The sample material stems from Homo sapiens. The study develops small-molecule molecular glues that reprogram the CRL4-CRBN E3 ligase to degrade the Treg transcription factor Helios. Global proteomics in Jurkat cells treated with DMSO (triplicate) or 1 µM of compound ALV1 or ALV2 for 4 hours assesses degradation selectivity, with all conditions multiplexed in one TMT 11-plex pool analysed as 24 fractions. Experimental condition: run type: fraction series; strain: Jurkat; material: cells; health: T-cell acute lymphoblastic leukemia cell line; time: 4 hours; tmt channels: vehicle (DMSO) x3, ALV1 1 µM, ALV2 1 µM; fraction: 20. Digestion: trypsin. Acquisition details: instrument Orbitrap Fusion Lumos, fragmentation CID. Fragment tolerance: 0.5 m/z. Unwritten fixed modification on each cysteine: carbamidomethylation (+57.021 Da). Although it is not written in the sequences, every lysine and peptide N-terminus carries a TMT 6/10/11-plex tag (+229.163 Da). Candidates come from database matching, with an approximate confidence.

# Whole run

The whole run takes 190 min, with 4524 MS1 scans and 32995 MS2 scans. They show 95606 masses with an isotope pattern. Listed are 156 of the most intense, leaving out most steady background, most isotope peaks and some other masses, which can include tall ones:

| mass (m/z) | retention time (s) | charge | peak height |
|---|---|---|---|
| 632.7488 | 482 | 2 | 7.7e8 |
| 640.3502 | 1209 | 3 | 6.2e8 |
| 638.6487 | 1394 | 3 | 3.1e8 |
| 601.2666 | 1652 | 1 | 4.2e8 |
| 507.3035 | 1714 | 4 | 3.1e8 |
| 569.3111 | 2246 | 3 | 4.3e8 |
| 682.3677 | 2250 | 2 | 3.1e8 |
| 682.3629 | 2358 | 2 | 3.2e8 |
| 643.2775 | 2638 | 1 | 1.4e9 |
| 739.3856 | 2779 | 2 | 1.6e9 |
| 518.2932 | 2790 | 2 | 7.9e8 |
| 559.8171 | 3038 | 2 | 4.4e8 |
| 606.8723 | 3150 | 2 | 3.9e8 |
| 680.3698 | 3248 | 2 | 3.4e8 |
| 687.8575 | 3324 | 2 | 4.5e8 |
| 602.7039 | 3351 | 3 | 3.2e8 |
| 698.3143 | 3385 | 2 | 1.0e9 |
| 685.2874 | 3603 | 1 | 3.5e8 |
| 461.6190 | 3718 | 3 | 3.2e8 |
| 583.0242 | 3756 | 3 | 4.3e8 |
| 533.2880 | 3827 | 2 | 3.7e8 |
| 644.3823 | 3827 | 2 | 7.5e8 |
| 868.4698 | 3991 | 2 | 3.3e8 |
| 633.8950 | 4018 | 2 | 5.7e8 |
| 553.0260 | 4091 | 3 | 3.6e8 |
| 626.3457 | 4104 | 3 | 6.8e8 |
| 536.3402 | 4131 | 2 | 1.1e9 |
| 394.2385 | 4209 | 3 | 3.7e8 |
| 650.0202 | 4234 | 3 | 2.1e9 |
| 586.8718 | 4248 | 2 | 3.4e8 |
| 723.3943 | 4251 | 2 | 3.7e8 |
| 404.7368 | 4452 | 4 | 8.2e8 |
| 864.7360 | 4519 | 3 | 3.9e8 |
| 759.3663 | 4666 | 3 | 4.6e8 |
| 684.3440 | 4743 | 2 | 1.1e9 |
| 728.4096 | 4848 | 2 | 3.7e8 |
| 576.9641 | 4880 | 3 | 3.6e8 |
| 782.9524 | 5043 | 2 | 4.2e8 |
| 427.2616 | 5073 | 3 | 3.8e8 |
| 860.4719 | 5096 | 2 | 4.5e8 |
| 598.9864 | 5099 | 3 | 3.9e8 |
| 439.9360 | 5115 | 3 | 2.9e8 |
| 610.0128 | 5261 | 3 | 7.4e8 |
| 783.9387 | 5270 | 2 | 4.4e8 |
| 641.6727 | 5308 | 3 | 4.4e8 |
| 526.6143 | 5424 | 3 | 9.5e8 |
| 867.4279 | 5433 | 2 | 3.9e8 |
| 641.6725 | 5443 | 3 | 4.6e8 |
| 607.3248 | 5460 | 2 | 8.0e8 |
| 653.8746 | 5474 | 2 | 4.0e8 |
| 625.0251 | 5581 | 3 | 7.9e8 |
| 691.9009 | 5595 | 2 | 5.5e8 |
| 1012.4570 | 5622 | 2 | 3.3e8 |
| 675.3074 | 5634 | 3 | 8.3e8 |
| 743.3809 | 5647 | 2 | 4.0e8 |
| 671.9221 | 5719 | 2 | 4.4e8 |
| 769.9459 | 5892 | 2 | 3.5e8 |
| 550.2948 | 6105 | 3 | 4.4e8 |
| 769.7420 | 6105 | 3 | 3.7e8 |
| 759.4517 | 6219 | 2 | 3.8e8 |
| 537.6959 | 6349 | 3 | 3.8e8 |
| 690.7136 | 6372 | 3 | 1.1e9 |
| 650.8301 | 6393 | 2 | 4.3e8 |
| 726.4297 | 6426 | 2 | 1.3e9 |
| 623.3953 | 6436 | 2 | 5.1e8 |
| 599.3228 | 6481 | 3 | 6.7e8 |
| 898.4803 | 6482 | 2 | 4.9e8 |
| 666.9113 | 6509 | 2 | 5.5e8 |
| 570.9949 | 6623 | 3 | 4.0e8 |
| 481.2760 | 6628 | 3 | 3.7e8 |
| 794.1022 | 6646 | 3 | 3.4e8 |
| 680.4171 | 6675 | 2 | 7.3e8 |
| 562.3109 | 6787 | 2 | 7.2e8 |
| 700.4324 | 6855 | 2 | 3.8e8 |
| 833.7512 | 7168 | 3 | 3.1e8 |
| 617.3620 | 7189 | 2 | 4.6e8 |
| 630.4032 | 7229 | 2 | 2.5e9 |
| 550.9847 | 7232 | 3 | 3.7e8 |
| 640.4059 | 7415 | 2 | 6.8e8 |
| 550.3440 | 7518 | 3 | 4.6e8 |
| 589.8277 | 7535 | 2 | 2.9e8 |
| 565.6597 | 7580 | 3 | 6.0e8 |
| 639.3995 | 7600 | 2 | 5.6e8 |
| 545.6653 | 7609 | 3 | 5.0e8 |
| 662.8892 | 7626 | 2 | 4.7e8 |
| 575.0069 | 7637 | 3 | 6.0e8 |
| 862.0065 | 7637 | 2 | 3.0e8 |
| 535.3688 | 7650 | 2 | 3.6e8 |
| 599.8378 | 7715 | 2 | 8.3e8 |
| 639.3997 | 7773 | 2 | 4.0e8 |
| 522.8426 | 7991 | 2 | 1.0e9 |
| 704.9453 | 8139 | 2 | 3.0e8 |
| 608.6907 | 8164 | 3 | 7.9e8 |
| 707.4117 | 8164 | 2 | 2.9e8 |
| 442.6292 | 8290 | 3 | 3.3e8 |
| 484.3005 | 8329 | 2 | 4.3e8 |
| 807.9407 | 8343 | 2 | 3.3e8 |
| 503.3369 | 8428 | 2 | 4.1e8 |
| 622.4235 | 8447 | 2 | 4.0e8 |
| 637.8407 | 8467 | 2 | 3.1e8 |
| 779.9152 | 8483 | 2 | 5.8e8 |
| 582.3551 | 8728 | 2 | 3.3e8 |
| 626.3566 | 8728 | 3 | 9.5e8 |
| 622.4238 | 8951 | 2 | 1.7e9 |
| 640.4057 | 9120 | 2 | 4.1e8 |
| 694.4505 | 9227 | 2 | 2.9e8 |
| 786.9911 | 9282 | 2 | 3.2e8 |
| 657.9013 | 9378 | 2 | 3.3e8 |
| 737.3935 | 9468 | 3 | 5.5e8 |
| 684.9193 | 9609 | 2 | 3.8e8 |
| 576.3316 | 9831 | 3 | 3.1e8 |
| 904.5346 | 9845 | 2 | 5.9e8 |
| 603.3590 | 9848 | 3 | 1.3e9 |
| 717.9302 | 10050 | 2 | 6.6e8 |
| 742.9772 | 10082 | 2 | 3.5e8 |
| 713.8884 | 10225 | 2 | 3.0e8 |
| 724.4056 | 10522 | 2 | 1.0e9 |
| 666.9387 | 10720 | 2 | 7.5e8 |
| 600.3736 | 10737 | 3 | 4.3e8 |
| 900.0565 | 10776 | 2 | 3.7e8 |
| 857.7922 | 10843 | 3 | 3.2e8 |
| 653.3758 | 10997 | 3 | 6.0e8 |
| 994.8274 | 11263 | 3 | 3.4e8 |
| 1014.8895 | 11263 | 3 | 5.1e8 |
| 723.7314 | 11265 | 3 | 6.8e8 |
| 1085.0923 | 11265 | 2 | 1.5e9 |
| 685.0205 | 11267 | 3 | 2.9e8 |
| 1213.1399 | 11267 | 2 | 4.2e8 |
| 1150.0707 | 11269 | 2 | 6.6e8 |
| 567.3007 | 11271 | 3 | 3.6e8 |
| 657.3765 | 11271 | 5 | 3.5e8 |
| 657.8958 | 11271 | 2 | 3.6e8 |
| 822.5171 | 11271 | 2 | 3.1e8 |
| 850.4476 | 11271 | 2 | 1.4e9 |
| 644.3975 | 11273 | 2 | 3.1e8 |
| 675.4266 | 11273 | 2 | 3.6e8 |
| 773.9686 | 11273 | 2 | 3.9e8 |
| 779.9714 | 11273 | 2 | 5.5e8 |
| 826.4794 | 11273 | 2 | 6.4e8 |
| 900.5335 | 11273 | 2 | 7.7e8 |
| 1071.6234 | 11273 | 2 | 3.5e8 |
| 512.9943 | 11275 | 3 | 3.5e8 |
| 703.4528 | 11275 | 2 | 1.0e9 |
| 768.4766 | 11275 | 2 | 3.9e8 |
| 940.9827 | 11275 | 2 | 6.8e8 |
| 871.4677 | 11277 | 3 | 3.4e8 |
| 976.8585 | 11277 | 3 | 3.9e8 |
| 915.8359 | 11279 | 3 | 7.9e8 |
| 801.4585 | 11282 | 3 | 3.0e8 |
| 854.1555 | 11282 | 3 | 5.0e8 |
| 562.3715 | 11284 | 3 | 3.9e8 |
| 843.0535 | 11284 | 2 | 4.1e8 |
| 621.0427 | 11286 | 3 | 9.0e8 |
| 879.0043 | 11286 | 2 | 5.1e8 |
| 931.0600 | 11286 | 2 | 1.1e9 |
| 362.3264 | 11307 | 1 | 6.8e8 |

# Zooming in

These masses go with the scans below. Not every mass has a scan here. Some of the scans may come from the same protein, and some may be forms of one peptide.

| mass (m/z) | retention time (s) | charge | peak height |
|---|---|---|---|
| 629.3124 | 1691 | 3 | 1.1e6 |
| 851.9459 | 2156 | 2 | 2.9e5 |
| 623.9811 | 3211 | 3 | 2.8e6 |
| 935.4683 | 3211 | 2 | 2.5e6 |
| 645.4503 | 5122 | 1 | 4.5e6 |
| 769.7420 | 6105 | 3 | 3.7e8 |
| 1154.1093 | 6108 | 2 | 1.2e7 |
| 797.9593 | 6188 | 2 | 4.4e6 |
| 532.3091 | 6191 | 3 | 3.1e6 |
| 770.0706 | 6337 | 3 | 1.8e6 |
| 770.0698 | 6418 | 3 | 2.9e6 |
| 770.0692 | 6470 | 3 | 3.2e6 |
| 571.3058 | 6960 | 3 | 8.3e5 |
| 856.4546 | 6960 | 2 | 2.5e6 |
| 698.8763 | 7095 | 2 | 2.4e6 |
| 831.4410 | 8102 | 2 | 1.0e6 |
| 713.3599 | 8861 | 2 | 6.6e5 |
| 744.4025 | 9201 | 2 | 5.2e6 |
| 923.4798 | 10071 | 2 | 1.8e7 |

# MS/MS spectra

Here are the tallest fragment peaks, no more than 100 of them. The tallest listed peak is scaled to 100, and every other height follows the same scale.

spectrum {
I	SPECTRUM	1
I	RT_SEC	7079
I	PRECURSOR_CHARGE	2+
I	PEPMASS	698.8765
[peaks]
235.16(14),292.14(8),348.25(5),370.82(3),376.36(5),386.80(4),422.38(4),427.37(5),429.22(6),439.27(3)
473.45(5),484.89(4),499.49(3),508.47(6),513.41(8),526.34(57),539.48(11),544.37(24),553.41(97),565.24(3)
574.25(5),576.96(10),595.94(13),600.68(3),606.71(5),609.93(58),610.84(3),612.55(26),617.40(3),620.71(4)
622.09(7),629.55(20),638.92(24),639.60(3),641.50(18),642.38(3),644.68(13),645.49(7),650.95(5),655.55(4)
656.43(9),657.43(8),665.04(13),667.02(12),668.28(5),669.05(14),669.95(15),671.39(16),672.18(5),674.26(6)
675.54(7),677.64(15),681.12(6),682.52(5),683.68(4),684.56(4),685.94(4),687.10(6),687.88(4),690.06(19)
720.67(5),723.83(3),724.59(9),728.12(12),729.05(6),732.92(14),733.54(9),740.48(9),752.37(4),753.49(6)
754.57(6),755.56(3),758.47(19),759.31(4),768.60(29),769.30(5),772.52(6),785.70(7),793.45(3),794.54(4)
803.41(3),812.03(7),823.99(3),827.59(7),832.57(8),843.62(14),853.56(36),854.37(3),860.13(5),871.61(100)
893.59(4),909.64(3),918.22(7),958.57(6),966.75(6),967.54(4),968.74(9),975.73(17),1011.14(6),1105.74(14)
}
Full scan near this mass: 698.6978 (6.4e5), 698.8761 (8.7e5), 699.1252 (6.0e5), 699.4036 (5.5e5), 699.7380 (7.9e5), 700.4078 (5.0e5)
Assignments: 871.61: b6 | 553.41: b8(2+) | 609.93: b9(2+) | 526.34: y4 | 853.56: y7 | 544.37: b3 | 629.55: a4 | 758.47: b5 | 690.06: p-H2O(2+) | 843.62: a6 | 1105.74: b8 | 740.48: y6 | 968.74: b7 | 657.43: b4 | 292.14: y2 | 759.31: b5+i | 854.37: y7+i
Matches:
#1 AQDITLPHLC | 99%

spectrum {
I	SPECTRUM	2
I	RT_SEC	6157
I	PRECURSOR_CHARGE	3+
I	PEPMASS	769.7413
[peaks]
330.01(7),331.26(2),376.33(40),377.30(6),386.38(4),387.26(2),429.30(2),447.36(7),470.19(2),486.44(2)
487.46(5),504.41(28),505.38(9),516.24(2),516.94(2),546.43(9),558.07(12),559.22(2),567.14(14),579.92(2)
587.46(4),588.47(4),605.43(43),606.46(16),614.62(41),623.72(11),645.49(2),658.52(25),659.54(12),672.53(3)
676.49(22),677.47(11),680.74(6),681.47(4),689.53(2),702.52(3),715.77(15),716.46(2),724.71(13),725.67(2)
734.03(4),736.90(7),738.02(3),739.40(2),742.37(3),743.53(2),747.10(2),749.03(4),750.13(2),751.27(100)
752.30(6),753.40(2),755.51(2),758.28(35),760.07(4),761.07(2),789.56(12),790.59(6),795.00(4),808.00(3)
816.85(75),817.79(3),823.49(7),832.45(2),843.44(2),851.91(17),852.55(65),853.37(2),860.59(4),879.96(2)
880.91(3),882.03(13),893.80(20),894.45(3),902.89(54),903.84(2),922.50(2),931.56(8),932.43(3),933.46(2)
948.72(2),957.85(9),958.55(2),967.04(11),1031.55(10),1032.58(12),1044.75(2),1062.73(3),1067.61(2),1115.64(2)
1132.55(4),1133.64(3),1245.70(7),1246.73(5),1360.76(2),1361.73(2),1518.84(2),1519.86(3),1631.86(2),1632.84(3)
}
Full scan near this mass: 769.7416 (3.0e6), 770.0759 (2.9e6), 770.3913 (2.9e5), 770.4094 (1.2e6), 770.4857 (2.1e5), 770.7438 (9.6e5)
Assignments: 751.27: b12-H2O(2+) | 816.85: b13(2+) | 902.89: b15(2+) | 605.43: y3 | 614.62: b9-H2O(2+) | 376.33: y1 | 504.41: y2 | 658.52: y4-H2O | 676.49: y4 | 851.91: b14(2+) | 606.46: y3+i | 567.14: b8(2+) | 724.71: b11(2+) | 558.07: b8-H2O(2+) | 789.56: y5 | 659.54: y4-H2O+i | 623.72: b9(2+) | 677.47: y4+i | 1031.55: b7 | 505.38: y2+i | 546.43: a3 | 1245.70: b9 | 377.30: y1+i | 790.59: y5+i | 1246.73: b9+i | 587.46: y3-H2O | 760.07: b12(2+) | 860.59: y6 | 1132.55: b8 | 1062.73: y8 | 1360.76: b10 | 1361.73: b10+i | 1631.86: b13
Matches:
#1 DQTDDQVTIDSALATQK | 99%

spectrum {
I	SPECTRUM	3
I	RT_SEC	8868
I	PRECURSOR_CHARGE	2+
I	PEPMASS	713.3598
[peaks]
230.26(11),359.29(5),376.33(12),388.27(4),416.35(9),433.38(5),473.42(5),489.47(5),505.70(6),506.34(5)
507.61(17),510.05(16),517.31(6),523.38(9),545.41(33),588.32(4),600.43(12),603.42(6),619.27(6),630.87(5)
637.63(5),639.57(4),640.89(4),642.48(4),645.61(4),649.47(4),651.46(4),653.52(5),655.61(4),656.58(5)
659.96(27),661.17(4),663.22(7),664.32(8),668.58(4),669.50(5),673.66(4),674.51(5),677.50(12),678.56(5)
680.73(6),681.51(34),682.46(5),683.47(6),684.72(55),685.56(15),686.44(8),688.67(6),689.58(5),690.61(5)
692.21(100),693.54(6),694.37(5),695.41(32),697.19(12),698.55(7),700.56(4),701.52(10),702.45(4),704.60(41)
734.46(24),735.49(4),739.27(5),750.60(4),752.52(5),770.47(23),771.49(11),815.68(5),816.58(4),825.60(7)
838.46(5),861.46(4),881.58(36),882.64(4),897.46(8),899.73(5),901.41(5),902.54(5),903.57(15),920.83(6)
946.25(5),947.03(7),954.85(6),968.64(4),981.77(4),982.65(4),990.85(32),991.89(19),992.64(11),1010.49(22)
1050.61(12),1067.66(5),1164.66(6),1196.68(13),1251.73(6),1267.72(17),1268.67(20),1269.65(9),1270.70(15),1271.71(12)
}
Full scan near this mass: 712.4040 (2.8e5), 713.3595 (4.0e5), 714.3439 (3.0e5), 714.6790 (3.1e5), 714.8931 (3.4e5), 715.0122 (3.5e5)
Assignments: 704.60: p-H2O(2+) | 881.58: y7 | 545.41: b2 | 734.46: y6 | 1010.49: y8 | 903.57: b5 | 1050.61: b6 | 376.33: y3 | 523.38: y4 | 416.35: b1 | 1164.66: b7 | 1251.73: b8 | 517.31: a2 | 674.51: b3-H2O | 735.49: y6+i | 388.27: a1 | 882.64: y7+i
Matches:
#1 WEFPNFNSR | 99%

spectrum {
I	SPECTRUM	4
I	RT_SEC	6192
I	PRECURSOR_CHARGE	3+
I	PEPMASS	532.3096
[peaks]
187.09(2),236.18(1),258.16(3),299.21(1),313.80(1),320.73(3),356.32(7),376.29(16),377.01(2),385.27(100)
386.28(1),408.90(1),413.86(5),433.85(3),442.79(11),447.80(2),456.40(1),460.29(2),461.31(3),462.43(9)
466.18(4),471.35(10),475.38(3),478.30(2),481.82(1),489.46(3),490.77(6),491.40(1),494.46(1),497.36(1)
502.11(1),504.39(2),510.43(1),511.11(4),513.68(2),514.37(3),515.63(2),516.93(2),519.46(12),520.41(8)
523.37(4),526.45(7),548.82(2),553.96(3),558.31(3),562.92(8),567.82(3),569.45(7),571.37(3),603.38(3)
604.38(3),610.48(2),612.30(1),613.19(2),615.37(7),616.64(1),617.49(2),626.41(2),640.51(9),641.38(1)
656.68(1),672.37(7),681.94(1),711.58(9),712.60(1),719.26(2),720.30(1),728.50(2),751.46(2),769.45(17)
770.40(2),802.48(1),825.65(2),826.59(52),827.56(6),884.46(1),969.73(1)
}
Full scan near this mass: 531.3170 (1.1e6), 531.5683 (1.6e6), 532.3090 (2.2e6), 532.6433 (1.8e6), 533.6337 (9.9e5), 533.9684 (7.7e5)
Assignments: 385.27: y8(2+) | 826.59: b6 | 769.45: y8 | 376.29: y8-H2O(2+) | 519.46: b9(2+) | 442.79: y9(2+) | 471.35: y4 | 462.43: b7(2+) | 640.51: b4 | 711.58: b5 | 562.92: b10(2+) | 615.37: y6 | 569.45: b3 | 672.37: y7 | 827.56: b6+i | 553.96: b10-H2O(2+) | 558.31: y5 | 751.46: y8-H2O | 770.40: y8+i | 641.38: b4+i | 712.60: b5+i
Matches:
#1 LLLAADPGGSPAQR | 99%

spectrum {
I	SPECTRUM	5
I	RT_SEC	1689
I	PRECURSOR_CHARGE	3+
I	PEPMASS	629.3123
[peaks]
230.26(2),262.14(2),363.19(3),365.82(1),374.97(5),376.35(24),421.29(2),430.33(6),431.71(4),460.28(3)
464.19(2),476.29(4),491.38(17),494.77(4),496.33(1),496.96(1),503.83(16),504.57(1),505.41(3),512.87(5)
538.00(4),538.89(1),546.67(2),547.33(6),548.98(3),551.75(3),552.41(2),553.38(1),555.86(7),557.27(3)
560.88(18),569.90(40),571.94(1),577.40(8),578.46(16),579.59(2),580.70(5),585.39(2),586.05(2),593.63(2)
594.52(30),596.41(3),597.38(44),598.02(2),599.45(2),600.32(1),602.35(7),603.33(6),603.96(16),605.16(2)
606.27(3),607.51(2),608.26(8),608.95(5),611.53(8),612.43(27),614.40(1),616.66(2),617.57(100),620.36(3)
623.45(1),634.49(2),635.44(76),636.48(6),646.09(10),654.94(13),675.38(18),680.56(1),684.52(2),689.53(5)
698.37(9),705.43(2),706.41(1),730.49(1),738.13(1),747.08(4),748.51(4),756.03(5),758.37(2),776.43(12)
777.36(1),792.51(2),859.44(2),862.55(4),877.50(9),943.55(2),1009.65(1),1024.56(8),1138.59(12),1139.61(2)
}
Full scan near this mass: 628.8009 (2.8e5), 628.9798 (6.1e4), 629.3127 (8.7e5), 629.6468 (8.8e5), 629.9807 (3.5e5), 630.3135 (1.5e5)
Assignments: 617.57: b10-H2O(2+) | 635.44: y4 | 597.38: y9-H2O(2+) | 569.90: b9(2+) | 376.35: y1 | 560.88: b9-H2O(2+) | 675.38: b5 | 491.38: y2 | 503.83: b8-H2O(2+) | 578.46: y3 | 654.94: b11(2+) | 776.43: b6 | 1138.59: b9 | 646.09: b11-H2O(2+) | 877.50: b7 | 698.37: b12(2+) | 1024.56: b8 | 555.86: y8(2+) | 547.33: b3 | 430.33: b7-H2O(2+) | 636.48: y4+i | 512.87: b8(2+) | 689.53: b12-H2O(2+) | 374.97: y5(2+) | 756.03: b13(2+) | 862.55: y6 | 748.51: y5 | 505.41: y7(2+) | 460.28: b2 | 1139.61: b9+i | 579.59: y3+i | 777.36: b6+i
Matches:
#1 DDSGATTM[Oxidation]NIGSDK | 99%

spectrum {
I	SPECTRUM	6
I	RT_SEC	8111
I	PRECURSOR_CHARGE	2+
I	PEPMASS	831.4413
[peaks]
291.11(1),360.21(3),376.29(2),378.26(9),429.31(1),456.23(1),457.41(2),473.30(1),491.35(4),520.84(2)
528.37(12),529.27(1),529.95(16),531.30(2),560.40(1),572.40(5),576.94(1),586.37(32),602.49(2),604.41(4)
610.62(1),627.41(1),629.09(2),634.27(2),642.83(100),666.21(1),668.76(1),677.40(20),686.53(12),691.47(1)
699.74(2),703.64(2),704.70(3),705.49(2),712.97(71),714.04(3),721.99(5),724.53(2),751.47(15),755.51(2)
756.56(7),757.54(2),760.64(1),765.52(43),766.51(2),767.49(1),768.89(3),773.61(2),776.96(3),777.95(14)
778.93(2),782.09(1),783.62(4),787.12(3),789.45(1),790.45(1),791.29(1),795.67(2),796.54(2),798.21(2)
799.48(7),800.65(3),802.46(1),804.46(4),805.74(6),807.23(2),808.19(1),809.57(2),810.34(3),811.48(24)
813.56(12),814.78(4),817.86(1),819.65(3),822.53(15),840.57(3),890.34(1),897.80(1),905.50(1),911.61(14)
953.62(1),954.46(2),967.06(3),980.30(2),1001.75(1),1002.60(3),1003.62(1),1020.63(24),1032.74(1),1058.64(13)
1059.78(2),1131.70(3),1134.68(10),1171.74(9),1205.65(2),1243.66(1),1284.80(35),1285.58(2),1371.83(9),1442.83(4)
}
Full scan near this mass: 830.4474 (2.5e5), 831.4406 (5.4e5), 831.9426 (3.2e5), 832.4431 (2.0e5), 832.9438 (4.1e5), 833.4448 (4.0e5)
Assignments: 1284.80: b10 | 586.37: y6-H2O | 1020.63: y10 | 822.53: y8 or b6-H2O | 751.47: y7 | 911.61: b7 | 1058.64: b8 | 528.37: b3 | 1134.68: y11 | 1371.83: b11 | 1171.74: b9 | 378.26: y4 | 604.41: y6 | 1442.83: b12 | 491.35: y5 | 804.46: y8-H2O | 1002.60: y10-H2O | 840.57: b6 | 360.21: y4-H2O | 1205.65: y12 | 1059.78: b8+i | 529.27: b3+i
Matches:
#1 NIANPTAM[Oxidation]LLSASN | 99%

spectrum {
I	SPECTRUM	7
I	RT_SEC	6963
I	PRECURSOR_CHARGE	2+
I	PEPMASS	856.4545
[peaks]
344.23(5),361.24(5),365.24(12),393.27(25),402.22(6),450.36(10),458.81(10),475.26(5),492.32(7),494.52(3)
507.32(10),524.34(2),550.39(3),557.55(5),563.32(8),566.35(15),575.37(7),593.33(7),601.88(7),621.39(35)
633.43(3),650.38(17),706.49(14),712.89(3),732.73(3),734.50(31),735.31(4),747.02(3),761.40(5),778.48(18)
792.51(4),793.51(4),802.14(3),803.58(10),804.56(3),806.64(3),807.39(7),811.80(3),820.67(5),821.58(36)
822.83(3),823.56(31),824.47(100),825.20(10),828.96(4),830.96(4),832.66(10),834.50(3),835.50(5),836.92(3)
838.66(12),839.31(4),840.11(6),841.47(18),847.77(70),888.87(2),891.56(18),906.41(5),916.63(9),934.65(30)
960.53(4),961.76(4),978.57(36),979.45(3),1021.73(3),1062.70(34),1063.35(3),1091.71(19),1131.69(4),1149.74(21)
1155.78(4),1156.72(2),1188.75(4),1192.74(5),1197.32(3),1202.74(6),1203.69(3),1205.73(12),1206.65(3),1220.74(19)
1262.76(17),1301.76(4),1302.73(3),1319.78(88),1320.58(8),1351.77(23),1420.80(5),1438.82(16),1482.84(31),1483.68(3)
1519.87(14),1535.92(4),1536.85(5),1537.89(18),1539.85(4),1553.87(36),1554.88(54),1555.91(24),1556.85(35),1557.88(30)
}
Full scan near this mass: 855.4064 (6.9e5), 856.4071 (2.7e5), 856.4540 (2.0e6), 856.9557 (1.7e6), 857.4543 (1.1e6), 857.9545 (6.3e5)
Assignments: 1319.78: y13 | 847.77: p-H2O(2+) | 821.58: b6 | 978.57: y9 | 621.39: b4 | 1062.70: b8 | 734.50: b5 | 934.65: b7 | 393.27: b1 | 1351.77: b11 | 1149.74: b9 | 1091.71: y10 | 1220.74: b10 | 1537.89: b13 | 778.48: y7 | 891.56: y8 | 1262.76: y12 | 650.38: y6 | 1438.82: b12 | 1519.87: b13-H2O | 706.49: a5 | 1205.73: y11 | 365.24: a1 | 803.58: b6-H2O | 507.32: b3 | 450.36: b2 | 916.63: b7-H2O | 563.32: y5 | 492.32: y4 | 593.33: a4 | 1202.74: b10-H2O | 475.26: y4-NH3 | 1192.74: a10 | 1420.80: b12-H2O | 344.23: y3-NH3 | 761.40: y7-NH3 | 361.24: y3 | 793.51: a6 | 1301.76: y13-H2O | 960.53: y9-H2O | 735.31: b5+i | 1131.69: b9-H2O | 1188.75: y11-NH3 | 979.45: y9+i | 1206.65: y11+i | 633.43: y6-NH3
Matches:
#1 YGGNLSLQSAMSVR | 99%

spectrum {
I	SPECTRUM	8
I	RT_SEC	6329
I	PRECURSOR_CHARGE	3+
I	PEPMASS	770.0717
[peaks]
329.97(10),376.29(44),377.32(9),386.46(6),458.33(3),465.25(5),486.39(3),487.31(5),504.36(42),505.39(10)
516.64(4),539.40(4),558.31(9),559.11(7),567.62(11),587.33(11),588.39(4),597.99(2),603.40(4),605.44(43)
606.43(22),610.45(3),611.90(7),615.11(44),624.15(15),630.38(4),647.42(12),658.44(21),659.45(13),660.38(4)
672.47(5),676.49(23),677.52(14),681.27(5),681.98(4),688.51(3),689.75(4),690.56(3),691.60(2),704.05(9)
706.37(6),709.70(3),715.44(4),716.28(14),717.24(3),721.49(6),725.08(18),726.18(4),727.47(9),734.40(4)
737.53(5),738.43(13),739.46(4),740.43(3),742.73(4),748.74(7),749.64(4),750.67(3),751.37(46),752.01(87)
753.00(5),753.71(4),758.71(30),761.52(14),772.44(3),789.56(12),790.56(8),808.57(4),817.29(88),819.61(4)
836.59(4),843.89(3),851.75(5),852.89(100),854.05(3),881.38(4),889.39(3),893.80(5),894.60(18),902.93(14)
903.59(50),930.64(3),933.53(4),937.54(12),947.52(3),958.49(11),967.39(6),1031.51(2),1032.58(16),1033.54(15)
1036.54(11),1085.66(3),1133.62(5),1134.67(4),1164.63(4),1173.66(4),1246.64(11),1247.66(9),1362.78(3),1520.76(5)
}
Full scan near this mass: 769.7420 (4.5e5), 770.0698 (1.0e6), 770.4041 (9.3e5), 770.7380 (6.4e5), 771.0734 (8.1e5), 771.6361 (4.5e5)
Relative to scan 2, the neutral mass is about 0.99 Da heavier. Recurring here: scan 2's b11(2+), b13(2+), b15(2+), y1, y2, y3, y4 and y5.
Assignments: 852.89: b14(2+) | 817.29: b13(2+) | 751.37: b12-H2O(2+) | 376.29: y1 | 615.11: b9-H2O(2+) | 605.44: y3 | 504.36: y2 | 676.49: y4 | 606.43: y3+i | 658.44: y4-H2O | 725.08: b11(2+) | 1032.58: b7 | 624.15: b9(2+) | 902.93: b15(2+) | 789.56: y5 | 1246.64: b9 | 567.62: b8(2+) | 587.33: y3-H2O | 505.39: y2+i | 558.31: b3-NH3 or b8-H2O(2+) | 377.32: y1+i | 1247.66: b9+i | 790.56: y5+i | 487.31: y2-NH3 | 1133.62: b8 | 1134.67: b8+i | 933.53: b6 | 688.51: y11(2+) | 930.64: y7-NH3 | 486.39: y2-H2O
Matches:
#1 DQ[Deamidated]TDDQVTIDSALATQK | 65%
#2 DQTDDQ[Deamidated]VTIDSALATQK | 30%

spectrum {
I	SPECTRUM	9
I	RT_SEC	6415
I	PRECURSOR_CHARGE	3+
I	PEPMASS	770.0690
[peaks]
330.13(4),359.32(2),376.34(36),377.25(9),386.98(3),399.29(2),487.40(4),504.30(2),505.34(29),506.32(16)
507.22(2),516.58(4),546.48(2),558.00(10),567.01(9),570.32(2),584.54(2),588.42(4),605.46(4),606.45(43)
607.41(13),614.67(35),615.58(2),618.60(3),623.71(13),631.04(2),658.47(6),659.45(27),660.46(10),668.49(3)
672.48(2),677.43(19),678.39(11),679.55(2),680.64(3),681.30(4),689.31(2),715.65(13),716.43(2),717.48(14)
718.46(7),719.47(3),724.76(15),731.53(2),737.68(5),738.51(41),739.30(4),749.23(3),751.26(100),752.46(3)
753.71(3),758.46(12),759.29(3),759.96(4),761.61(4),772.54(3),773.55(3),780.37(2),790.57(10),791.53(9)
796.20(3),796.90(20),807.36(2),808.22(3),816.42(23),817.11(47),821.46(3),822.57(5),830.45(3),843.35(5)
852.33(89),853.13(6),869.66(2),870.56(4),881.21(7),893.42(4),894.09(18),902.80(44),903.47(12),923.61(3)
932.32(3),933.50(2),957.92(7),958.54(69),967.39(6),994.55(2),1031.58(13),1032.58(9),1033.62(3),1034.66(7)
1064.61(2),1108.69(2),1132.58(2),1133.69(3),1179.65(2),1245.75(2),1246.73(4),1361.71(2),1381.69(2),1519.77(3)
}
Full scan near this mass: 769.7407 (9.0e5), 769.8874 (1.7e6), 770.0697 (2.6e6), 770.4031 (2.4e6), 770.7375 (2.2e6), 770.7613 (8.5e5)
Relative to scan 2, this peptide measures about 0.98 Da heavier. The peaks in common include that scan's b9, b9(2+), b11(2+), b12(2+), b13(2+), b14(2+), b15(2+) and y1.
Assignments: 852.33: b14(2+) | 902.80: b15(2+) | 606.45: y3 | 376.34: y1 | 614.67: b9-H2O(2+) | 505.34: y2 | 659.45: y4-H2O | 816.42: b13(2+) | 677.43: y4 | 724.76: b11(2+) | 1031.58: b7 | 715.65: b11-H2O(2+) | 623.71: b9(2+) | 607.41: y3+i | 678.39: y4+i | 558.00: b8-H2O(2+) | 790.57: y5 | 1032.58: b7+i | 567.01: b8(2+) | 377.25: y1+i | 759.96: b12(2+) | 588.42: y3-H2O | 487.40: y2-H2O | 772.54: y5-H2O | 1132.58: b8 | 359.32: y1-NH3 | 1245.75: b9
Matches:
#1 DQTDDQVTIDSALATQ[Deamidated]K | 95%

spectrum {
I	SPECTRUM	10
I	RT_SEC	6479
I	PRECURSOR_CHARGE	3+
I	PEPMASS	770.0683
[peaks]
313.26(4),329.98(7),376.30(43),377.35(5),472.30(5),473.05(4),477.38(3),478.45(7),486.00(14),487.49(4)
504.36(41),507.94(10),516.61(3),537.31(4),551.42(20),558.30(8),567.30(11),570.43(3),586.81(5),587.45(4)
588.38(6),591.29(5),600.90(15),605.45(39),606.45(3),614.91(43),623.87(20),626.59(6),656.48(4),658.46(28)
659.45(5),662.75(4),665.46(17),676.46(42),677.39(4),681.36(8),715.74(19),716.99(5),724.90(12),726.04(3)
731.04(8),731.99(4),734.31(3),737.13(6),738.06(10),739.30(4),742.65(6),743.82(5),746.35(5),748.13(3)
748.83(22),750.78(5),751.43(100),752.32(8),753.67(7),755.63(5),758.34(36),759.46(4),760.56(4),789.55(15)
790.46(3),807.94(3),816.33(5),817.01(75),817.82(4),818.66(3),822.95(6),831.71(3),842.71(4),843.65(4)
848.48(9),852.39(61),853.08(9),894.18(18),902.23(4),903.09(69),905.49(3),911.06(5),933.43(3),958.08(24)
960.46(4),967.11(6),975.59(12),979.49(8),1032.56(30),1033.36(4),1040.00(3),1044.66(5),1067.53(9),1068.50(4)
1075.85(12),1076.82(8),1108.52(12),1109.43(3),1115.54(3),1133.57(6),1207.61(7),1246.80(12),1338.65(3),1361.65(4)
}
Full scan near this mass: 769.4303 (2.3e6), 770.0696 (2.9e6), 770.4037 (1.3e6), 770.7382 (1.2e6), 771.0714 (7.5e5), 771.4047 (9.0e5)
Same precursor as scan 9. A modification may sit on another residue here, which would move the fragments between the two sites. The peaks in common include that scan's b8(2+), b9(2+), b11(2+), b14(2+), b15(2+) and y1.
Assignments: 751.43: b12-H2O(2+) | 817.01: b13(2+) | 903.09: b15(2+) | 852.39: b14(2+) | 614.91: b9-H2O(2+) | 376.30: y1 | 676.46: y4 | 504.36: y2 | 605.45: y3 | 1032.56: b7 | 658.46: y4-H2O | 958.08: b16-H2O(2+) | 623.87: b9(2+) | 894.18: b15-H2O(2+) | 789.55: y5 | 724.90: b11(2+) | 567.30: b8(2+) | 681.36: b10(2+) | 1133.57: b8 | 377.35: y1+i | 1361.65: b10 | 587.45: y3-H2O | 677.39: y4+i | 1115.54: b8-H2O | 790.46: y5+i | 933.43: b6 | 606.45: y3+i
Matches:
#1 DQ[Deamidated]TDDQVTIDSALATQK | 50%
#2 DQTDDQ[Deamidated]VTIDSALATQK | 40%

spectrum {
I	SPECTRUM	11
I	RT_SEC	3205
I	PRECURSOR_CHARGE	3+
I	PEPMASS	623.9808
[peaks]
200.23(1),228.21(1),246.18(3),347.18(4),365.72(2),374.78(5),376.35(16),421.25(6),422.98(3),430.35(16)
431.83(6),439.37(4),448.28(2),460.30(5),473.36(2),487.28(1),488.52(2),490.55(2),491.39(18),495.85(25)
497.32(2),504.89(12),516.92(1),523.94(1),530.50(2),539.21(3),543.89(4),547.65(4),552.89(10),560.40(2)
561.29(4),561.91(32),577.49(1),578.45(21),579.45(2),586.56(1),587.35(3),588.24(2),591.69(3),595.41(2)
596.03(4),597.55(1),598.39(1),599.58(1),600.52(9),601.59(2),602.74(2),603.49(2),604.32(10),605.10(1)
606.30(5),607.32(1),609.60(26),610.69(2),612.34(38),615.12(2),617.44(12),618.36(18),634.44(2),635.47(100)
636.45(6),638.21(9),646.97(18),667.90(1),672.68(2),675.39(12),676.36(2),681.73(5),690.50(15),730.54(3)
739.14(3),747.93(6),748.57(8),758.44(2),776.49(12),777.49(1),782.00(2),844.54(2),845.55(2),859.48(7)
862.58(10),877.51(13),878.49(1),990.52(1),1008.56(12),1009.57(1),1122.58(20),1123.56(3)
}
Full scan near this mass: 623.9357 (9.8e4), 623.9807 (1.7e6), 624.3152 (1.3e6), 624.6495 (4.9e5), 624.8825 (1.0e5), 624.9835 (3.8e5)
Compared with scan 5, this peptide measures about 15.99 Da lighter. Shared peaks include scan 5's b7, y1, y2, y3, y4, y5, y5(2+) and y6. Moved by the same mass, divided by the ion's charge: that scan's b8 to 1008.56, b8(2+) to 504.89, b9 to 1122.58, b9(2+) to 561.91, b11(2+) to 646.97.
Assignments: 635.47: y4 | 561.91: b9(2+) | 609.60: b10-H2O(2+) | 495.85: b8-H2O(2+) | 578.45: y3 | 1122.58: b9 | 646.97: b11(2+) | 491.39: y2 | 376.35: y1 | 430.35: b7-H2O(2+) | 690.50: b12(2+) | 877.51: b7 | 776.49: b6 | 504.89: b8(2+) | 1008.56: b8 | 617.44: y4-H2O | 675.39: b5 | 552.89: b9-H2O(2+) | 862.58: y6 | 604.32: b4 | 748.57: y5 | 859.48: b7-H2O | 636.45: y4+i | 431.83: y6(2+) | 747.93: b13(2+) | 374.78: y5(2+) | 460.30: b2 | 439.37: b7(2+) | 1123.56: b9+i | 730.54: y5-H2O | 845.55: y6-NH3 | 676.36: b5+i | 579.45: y3+i | 777.49: b6+i | 878.49: b7+i | 1009.57: b8+i
Matches:
#1 DDSGATTMNIGSDK | 99%

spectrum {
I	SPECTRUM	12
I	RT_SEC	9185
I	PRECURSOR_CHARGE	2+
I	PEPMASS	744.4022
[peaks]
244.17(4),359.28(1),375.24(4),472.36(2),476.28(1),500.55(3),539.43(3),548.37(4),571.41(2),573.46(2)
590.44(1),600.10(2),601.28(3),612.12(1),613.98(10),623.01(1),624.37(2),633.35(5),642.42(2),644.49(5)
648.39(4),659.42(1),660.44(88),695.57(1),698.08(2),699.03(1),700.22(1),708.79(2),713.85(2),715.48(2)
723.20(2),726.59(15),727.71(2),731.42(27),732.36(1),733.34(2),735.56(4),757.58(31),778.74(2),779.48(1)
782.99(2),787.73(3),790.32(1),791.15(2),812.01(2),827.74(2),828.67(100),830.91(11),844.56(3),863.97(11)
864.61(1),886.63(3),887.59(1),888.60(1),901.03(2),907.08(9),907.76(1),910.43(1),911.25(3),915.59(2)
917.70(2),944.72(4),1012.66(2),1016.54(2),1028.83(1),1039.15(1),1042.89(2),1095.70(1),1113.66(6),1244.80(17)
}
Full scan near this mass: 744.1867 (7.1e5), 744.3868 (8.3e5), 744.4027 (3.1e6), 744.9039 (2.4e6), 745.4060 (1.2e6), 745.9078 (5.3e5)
Assignments: nothing assigned
Matches: unassigned

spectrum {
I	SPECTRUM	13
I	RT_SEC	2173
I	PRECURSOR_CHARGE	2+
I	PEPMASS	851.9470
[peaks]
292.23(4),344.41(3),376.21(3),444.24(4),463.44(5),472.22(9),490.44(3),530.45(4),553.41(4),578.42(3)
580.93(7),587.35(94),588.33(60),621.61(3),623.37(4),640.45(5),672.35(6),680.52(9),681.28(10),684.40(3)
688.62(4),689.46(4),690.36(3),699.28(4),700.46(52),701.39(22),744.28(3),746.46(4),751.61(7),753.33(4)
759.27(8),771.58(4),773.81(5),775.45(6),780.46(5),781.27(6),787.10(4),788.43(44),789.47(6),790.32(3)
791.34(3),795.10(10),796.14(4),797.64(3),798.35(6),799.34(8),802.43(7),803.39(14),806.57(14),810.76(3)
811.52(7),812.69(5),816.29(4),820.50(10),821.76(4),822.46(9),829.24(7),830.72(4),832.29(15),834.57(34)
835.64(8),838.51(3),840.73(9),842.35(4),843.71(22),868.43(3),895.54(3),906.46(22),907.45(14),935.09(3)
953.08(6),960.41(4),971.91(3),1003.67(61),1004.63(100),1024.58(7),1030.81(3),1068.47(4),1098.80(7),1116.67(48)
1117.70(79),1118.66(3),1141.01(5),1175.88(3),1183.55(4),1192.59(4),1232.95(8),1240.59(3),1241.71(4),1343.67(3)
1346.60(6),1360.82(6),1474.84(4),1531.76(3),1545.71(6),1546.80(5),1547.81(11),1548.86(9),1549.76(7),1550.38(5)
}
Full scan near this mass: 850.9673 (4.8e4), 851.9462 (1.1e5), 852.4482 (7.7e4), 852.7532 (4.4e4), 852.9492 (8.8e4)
Assignments: 587.35: b3 | 1003.67: y7 | 700.46: b4 | 1116.67: y8 | 906.46: y6 | 701.39: b4+i | 907.45: y6+i | 680.52: y4 | 472.22: b2 | 463.44: y2 | 780.46: b5-NH3 | 623.37: y3 | 797.64: b5 | 1240.59: b9 | 376.21: y1 | 344.41: b1
Matches:
#1 NQDLPPEGCSK | 99%

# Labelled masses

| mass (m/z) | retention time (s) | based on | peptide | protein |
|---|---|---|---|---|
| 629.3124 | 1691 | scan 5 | DDSGATTM[Oxidation]NIGSDK | CCDC43 |
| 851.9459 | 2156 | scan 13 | NQDLPPEGCSK | DCAF5 |
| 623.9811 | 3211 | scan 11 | DDSGATTMNIGSDK | CCDC43 |
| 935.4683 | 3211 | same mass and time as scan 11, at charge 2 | DDSGATTMNIGSDK | CCDC43 |
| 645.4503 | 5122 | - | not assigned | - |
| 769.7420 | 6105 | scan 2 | DQTDDQVTIDSALATQK | IDH2 |
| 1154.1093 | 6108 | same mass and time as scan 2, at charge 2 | DQTDDQVTIDSALATQK | IDH2 |
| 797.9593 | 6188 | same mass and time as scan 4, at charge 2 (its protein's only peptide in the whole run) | LLLAADPGGSPAQR | ATAT1 (rests on one peptide) |
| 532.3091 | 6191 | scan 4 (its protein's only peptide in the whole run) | LLLAADPGGSPAQR | ATAT1 (rests on one peptide) |
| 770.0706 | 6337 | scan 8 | DQ[Deamidated]TDDQVTIDSALATQK (site uncertain) | IDH2 |
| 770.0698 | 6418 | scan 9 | DQTDDQVTIDSALATQ[Deamidated]K | IDH2 |
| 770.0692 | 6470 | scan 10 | DQ[Deamidated]TDDQVTIDSALATQK (site uncertain) | IDH2 |
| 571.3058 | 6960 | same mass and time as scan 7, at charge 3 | YGGNLSLQSAMSVR | DCAF5 |
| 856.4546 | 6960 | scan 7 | YGGNLSLQSAMSVR | DCAF5 |
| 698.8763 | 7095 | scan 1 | AQDITLPHLC | TBRG4 |
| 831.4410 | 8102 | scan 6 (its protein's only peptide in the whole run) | NIANPTAM[Oxidation]LLSASN | IDH3B (rests on one peptide) |
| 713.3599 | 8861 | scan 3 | WEFPNFNSR | TBRG4 |
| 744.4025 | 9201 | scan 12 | not assigned | - |
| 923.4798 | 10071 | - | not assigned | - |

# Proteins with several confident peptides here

- Scans 1 and 3: 2 peptides of FAST kinase domain-containing protein 4 (TBRG4, Q969Z0). These scans cover residues 361-370 and 566-574 of its 631 residues.
- Scans 7 and 13: 2 peptides of DDB1- and CUL4-associated factor 5 (DCAF5, Q96JK2). These scans cover residues 227-240 and 720-730 of its 942 residues.